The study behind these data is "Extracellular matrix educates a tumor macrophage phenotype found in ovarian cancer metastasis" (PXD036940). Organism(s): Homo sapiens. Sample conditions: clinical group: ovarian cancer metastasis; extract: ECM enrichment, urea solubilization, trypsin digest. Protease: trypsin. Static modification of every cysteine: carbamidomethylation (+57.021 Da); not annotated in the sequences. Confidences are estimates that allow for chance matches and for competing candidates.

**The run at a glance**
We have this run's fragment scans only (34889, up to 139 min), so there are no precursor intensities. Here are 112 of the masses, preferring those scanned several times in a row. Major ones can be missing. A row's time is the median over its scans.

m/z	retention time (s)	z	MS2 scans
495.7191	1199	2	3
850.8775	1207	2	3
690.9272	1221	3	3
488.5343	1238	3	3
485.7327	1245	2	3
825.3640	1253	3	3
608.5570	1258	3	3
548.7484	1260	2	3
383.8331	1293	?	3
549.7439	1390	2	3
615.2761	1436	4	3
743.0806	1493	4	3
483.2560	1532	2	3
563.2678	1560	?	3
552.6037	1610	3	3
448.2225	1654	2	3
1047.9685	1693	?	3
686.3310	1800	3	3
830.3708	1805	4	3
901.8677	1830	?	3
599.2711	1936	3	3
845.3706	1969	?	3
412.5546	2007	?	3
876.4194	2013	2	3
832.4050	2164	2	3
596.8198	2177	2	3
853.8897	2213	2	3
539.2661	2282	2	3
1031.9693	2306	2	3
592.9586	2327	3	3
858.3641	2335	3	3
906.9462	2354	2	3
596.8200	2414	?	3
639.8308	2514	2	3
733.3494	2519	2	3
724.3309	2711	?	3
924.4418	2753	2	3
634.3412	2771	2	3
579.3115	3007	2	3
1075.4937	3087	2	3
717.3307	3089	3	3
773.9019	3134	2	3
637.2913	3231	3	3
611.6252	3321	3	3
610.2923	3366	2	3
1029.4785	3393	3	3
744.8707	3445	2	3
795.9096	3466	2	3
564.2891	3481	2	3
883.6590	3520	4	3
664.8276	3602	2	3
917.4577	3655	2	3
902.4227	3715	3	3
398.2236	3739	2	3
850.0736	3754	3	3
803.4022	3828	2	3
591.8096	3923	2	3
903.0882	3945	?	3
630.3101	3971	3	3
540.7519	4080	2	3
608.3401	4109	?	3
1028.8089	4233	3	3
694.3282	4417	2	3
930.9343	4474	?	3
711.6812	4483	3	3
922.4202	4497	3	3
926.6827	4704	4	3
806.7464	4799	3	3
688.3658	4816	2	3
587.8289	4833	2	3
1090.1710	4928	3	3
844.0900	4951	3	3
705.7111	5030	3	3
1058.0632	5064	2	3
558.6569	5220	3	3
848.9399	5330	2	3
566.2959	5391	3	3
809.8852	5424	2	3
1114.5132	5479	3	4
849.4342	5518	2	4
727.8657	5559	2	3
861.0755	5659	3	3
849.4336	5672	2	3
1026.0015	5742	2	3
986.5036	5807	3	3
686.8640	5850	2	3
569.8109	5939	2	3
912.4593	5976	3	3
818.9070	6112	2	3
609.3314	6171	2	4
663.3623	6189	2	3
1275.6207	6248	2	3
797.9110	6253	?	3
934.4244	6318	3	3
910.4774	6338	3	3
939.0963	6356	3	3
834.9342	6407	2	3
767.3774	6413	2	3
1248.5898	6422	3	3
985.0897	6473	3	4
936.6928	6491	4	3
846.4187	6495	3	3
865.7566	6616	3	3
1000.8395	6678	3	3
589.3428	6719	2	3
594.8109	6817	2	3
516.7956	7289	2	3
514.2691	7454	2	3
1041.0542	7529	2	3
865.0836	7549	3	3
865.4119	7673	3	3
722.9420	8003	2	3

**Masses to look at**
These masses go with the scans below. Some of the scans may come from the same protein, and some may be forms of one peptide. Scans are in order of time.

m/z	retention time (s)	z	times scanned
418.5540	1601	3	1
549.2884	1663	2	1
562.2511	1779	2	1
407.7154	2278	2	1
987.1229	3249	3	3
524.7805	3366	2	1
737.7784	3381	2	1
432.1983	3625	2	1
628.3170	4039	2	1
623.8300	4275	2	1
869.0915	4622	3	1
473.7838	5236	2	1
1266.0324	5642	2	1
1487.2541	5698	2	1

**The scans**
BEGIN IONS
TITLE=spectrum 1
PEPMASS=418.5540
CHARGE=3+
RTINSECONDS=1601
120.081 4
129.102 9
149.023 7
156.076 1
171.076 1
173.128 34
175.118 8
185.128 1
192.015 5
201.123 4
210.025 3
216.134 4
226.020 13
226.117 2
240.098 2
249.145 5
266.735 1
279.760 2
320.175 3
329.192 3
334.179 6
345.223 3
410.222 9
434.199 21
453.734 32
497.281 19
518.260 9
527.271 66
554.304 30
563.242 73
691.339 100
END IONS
Proposed peptide: SIFSKKEGSDR (near certain, 99%)
Source protein: Dermatopontin (DPT, Q07507)
Peak labels: 175.118 [y1], 434.199 [y4], 563.242 [y5], 691.339 [y6], 410.222 [y7^2], 453.734 [y8^2], 527.271 [y9^2], 201.123 [b2], 518.260 [y9-H2O^2], 173.128 [a2], 216.134 [int(SK)], 120.081 [imm(F)]

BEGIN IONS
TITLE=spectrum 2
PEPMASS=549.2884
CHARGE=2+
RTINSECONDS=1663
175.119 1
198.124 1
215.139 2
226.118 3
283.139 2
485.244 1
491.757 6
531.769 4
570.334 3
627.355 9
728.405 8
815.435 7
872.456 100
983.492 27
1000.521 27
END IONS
Proposed peptide: PQGSTGPQGIR (near certain, 99%)
Source protein: Collagen alpha-2(V) chain (COL5A2, P05997)
Peak labels: 175.119 [y1], 570.334 [y5], 627.355 [y6], 728.405 [y7], 815.435 [y8], 872.456 [y9], 1000.521 [y10], 226.118 [b2], 283.139 [b3], 983.492 [y10-NH3], 491.757 [y10-H2O^2], 198.124 [a2]

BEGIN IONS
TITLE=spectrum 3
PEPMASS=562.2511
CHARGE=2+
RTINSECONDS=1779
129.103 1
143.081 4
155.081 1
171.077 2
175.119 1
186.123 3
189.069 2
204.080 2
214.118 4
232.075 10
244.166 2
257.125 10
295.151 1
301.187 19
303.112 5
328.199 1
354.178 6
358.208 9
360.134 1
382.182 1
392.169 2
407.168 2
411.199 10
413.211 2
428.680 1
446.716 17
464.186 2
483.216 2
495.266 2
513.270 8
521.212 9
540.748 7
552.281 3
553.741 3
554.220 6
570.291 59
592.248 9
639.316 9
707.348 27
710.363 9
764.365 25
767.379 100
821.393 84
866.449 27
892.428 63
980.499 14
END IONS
Proposed peptide: [Carbamyl]-GMAGGHGPDGPK (very likely, 85%)
Source protein: Collagen alpha-2(V) chain (COL5A2, P05997)
Peak labels: 244.166 [y2], 301.187 [y3], 513.270 [y5], 570.291 [y6], 707.348 [y7], 354.178 [y7^2], 764.365 [y8], 821.393 [y9], 411.199 [y9^2], 892.428 [y10], 446.716 [y10^2], 232.075 [b2], 303.112 [b3], 360.134 [b4], 554.220 [b6], 129.103 [y1-H2O], 552.281 [y6-H2O], 204.080 [a2], 553.741 [p-NH3^2], 155.081 [int(GP)], 407.168 [int(HGPD)]

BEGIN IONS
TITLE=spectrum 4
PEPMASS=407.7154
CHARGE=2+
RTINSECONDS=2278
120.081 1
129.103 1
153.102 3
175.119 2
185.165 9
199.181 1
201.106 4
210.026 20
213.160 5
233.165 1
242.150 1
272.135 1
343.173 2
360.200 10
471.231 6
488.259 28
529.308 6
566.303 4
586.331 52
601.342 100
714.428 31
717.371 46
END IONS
Proposed peptide: PMGPIGSR (near certain, 99%)
Source protein: Collagen alpha-2(V) chain (COL5A2, P05997)
Peak labels: 175.119 [y1], 529.308 [y5], 586.331 [y6], 717.371 [y7], 201.106 [a2]

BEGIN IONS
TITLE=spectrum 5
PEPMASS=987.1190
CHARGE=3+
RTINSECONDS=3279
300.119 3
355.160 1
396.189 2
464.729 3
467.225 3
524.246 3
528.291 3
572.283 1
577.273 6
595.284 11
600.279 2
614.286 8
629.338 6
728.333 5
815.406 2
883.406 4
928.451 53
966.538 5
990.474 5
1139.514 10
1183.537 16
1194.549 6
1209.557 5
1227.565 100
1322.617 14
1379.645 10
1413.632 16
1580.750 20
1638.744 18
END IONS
Proposed peptide: GPP[Oxidation]GAAGAP[Oxidation]GPQGFQGPAGEP[Oxidation]GEP[Oxidation]GQTGPAGAR (long shot, 35%)
Source protein: Collagen alpha-2(I) chain (COL1A2, P08123), if the peptide is right
Peak labels: 528.291 [y6], 629.338 [y7], 1580.750 [y17], 883.406 [y19^2], 396.189 [b5], 467.225 [b6], 524.246 [b7], 595.284 [b8], 990.474 [b12], 1194.549 [b14], 1322.617 [b15], 1379.645 [b16], 1209.557 [y13-NH3], 577.273 [b8-H2O], 300.119 [int(GEP[Oxidation])], 355.160 [int(PAGE)], 600.279 [int(P[Oxidation]GPQGF)]

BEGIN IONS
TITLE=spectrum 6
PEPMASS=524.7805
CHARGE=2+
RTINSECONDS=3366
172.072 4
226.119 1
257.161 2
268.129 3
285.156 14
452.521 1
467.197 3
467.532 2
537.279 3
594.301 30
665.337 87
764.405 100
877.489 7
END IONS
Proposed peptide: NGLVAGFQSR (near certain, 99%)
Source protein: Dermatopontin (DPT, Q07507)
Peak labels: 537.279 [y4], 594.301 [y5], 665.337 [y6], 764.405 [y7], 877.489 [y8], 172.072 [b2], 285.156 [b3], 268.129 [b3-NH3], 257.161 [a3]

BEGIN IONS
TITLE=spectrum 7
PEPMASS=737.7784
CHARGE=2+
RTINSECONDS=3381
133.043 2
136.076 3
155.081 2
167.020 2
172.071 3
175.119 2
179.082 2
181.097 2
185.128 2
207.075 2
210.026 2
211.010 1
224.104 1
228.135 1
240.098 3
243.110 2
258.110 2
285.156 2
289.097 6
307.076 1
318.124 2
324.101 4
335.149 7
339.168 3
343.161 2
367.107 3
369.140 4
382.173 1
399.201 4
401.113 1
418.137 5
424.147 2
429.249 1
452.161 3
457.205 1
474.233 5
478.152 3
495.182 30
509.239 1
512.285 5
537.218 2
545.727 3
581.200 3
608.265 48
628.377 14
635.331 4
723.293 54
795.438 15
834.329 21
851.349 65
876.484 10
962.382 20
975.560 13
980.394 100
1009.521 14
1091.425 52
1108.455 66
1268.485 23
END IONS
Proposed peptide: [Carbamyl]-YCQEQDLCCR (very likely, 90%)
Source protein: Tubulointerstitial nephritis antigen-like (TINAGL1, Q9GZM7)
Peak labels: 175.119 [y1], 335.149 [y2], 495.182 [y3], 608.265 [y4], 723.293 [y5], 851.349 [y6], 1108.455 [y8], 1268.485 [y9], 207.075 [b1], 367.107 [b2], 318.124 [y2-NH3], 478.152 [y3-NH3], 834.329 [y6-NH3], 1091.425 [y8-NH3], 545.727 [y8-H2O^2], 179.082 [a1], 240.098 [int(QE-H2O)], 258.110 [int(QE)], 289.097 [int(CQ)], 418.137 [int(CQE)], 133.043 [imm(C(cam))], 136.076 [imm(Y)]

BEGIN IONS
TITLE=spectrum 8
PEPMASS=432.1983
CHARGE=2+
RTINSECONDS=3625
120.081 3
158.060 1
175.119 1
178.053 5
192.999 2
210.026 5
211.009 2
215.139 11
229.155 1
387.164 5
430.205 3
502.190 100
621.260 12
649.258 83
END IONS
Proposed peptide: DRDDFPV (very likely, 90%)
Source protein: Ras-related protein R-Ras (RRAS, P10301)
Peak labels: 215.139 [y2], 387.164 [b3], 502.190 [b4], 649.258 [b5], 621.260 [a5], 120.081 [imm(F)]

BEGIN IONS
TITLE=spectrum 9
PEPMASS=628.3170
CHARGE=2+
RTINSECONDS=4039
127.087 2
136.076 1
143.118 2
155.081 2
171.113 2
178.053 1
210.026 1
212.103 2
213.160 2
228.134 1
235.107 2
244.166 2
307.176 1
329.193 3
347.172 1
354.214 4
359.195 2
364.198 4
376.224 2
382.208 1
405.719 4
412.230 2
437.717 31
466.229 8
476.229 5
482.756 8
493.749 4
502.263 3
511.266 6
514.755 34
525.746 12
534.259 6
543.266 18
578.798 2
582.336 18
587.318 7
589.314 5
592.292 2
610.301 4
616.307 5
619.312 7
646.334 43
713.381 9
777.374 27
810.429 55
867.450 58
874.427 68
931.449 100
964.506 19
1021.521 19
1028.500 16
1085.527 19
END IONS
Proposed peptide: GLGPGPMGLM[Oxidation]GPR (near certain, 98%)
Source protein: Collagen alpha-2(I) chain (COL1A2, P08123)
Peak labels: 329.193 [y3], 476.229 [y4], 589.314 [y5], 646.334 [y6], 777.374 [y7], 874.427 [y8], 437.717 [y8^2], 931.449 [y9], 466.229 [y9^2], 1028.500 [y10], 514.755 [y10^2], 1085.527 [y11], 543.266 [y11^2], 171.113 [b2], 228.134 [b3], 382.208 [b5], 610.301 [b7], 412.230 [y4-CH4SO], 582.336 [y6-CH4SO], 713.381 [y7-CH4SO], 810.429 [y8-CH4SO], 405.719 [y8-CH4SO^2], 867.450 [y9-CH4SO], 964.506 [y10-CH4SO], 482.756 [y10-CH4SO^2], 1021.521 [y11-CH4SO], 511.266 [y11-CH4SO^2], 307.176 [b4-H2O], 364.198 [b5-H2O], 592.292 [b7-H2O], 143.118 [a2], 354.214 [a5], 619.312 [p-H2O^2], 127.087 [int(GP-CO)], 155.081 [int(GP)], 212.103 [int(GPG)]

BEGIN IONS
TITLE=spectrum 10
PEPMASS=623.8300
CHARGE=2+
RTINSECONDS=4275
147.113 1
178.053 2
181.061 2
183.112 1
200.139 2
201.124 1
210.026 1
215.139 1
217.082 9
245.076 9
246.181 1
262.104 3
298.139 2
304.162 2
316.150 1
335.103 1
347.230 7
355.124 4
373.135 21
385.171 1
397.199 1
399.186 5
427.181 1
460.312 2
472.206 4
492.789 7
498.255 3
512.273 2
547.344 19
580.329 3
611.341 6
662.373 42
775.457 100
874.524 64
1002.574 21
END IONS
Proposed peptide: DEQVIDSLTVK (near certain, 99%)
Source protein: Dolichyl-diphosphooligosaccharide--protein glycosyltransferase subunit 1 (RPN1, P04843)
Peak labels: 147.113 [y1], 246.181 [y2], 347.230 [y3], 460.312 [y4], 547.344 [y5], 662.373 [y6], 775.457 [y7], 874.524 [y8], 1002.574 [y9], 245.076 [b2], 373.135 [b3], 472.206 [b4], 492.789 [y9-H2O^2], 355.124 [b3-H2O], 217.082 [a2], 183.112 [int(SL-H2O)], 201.124 [int(SL)], 215.139 [int(LT)], 298.139 [int(IDS-H2O)], 316.150 [int(IDS)]

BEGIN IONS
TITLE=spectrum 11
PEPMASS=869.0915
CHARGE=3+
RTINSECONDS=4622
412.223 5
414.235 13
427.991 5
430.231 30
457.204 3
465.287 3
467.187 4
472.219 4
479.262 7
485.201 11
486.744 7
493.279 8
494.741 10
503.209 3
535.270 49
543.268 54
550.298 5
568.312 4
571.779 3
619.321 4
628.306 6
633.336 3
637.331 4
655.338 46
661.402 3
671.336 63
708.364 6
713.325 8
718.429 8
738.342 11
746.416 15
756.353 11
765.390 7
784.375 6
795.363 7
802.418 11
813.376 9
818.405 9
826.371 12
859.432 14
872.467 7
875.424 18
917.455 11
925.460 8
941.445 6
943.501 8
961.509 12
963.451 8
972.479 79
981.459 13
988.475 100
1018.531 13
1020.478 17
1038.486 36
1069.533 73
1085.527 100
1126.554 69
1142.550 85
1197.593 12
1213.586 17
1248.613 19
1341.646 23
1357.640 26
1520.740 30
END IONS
Proposed peptide: GSDGSVGPVGPAGPIGSAGPP[Oxidation]GFP[Oxidation]GAP[Oxidation]GP[Oxidation]K (long shot, 20%); else GSDGSVGPVGPAGPIGSAGP[Oxidation]P[Oxidation]GFP[Oxidation]GAP[Oxidation]GPK (long shot, 15%)
Source protein: Collagen alpha-2(I) chain (COL1A2, P08123), if the peptide is right
Peak labels (best match): 430.231 [y4], 671.336 [y7], 818.405 [y8], 875.424 [y9], 988.475 [y10], 494.741 [y10^2], 1085.527 [y11], 543.268 [y11^2], 1142.550 [y12], 571.779 [y12^2], 1213.586 [y13], 1357.640 [y15], 925.460 [y21^2], 503.209 [b6], 756.353 [b9], 813.376 [b10], 981.459 [b12], 1038.486 [b13], 1248.613 [b15], 1520.740 [b19], 412.223 [y4-H2O], 485.201 [b6-H2O], 738.342 [b9-H2O], 795.363 [b10-H2O], 963.451 [b12-H2O], 1020.478 [b13-H2O], 479.262 [int(PVGPAG)], 493.279 [int(PAGPIG)]

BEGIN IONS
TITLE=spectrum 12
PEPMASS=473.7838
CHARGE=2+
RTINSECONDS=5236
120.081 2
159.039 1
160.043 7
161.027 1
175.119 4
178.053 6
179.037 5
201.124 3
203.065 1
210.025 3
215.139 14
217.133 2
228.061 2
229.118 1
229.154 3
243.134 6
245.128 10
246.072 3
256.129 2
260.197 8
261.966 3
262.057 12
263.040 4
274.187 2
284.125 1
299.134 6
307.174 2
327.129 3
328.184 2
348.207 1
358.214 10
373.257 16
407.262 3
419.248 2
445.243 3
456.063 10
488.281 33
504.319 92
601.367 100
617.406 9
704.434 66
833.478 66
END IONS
Proposed peptide: IESLPFLK (near certain, 99%)
Source protein: cAMP-dependent protein kinase type II-beta regulatory subunit (PRKAR2B, P31323)
Peak labels: 260.197 [y2], 407.262 [y3], 504.319 [y4], 617.406 [y5], 704.434 [y6], 833.478 [y7], 243.134 [b2], 215.139 [a2], 201.124 [int(SL)], 217.133 [int(PF-CO)], 245.128 [int(PF)], 358.214 [int(LPF)], 445.243 [int(SLPF)], 120.081 [imm(F)]

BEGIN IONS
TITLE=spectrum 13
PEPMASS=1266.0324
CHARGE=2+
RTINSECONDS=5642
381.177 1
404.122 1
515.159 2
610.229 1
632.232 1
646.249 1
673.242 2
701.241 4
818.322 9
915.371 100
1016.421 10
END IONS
Proposed peptide: IECQDVLDCADPVTPPGECCPV (toss-up, 60%)
Source protein: Collagen alpha-2(V) chain (COL5A2, P05997), if the peptide is right
Peak labels: 818.322 [y7], 915.371 [y8], 1016.421 [y9], 646.249 [b5], 381.177 [int(PPGE)], 404.122 [int(CQD)], 701.241 [int(PPGECC)]

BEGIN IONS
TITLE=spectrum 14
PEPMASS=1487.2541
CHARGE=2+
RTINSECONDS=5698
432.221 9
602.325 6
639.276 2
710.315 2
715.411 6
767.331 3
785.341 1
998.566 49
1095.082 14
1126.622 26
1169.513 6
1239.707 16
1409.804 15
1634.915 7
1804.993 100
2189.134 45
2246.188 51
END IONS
Proposed peptide: GPSGEAGTAGP[Oxidation]P[Oxidation]GTP[Oxidation]GPQGLLGAP[Oxidation]GILGLP[Oxidation]GSR (toss-up, 40%)
Source protein: Collagen alpha-2(I) chain (COL1A2, P08123), if the peptide is right
Peak labels: 432.221 [y4], 602.325 [y6], 715.411 [y7], 998.566 [y10], 1126.622 [y12], 1239.707 [y13], 1409.804 [y15], 1634.915 [y17], 1804.993 [y19], 1095.082 [y23^2], 2246.188 [y24], 785.341 [b10], 1169.513 [b14], 639.276 [b8-H2O], 710.315 [b9-H2O], 767.331 [b10-H2O]

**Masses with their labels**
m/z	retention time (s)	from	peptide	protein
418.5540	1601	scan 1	SIFSKKEGSDR	DPT
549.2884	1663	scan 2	PQGSTGPQGIR	COL5A2
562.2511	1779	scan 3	[Carbamyl]-GMAGGHGPDGPK	COL5A2
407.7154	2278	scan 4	PMGPIGSR	COL5A2
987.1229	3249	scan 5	GPP[Oxidation]GAAGAP[Oxidation]GPQGFQGPAGEP[Oxidation]GEP[Oxidation]GQTGPAGAR (only a guess)	COL1A2, if the peptide is right
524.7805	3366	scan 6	NGLVAGFQSR	DPT
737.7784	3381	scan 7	[Carbamyl]-YCQEQDLCCR	TINAGL1
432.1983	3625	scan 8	DRDDFPV	RRAS
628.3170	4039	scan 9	GLGPGPMGLM[Oxidation]GPR	COL1A2
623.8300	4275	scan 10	DEQVIDSLTVK	RPN1
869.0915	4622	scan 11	GSDGSVGPVGPAGPIGSAGPP[Oxidation]GFP[Oxidation]GAP[Oxidation]GP[Oxidation]K (only a guess)	COL1A2, if the peptide is right
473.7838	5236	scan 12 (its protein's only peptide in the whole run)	IESLPFLK	PRKAR2B (rests on one peptide)
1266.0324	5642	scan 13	IECQDVLDCADPVTPPGECCPV (uncertain)	COL5A2, if the peptide is right
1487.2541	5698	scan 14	GPSGEAGTAGP[Oxidation]P[Oxidation]GTP[Oxidation]GPQGLLGAP[Oxidation]GILGLP[Oxidation]GSR (only a guess)	COL1A2, if the peptide is right

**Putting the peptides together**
- Scans 1 and 6: 2 peptides of Dermatopontin (DPT, Q07507). These scans cover residues 61-71 and 109-118 of its 201 residues.
- Scans 2, 3 and 4: 3 peptides of Collagen alpha-2(V) chain (COL5A2, P05997). These scans cover residues 247-254, 454-464 and 732-743 of its 1499 residues. Scan 13 may belong here too.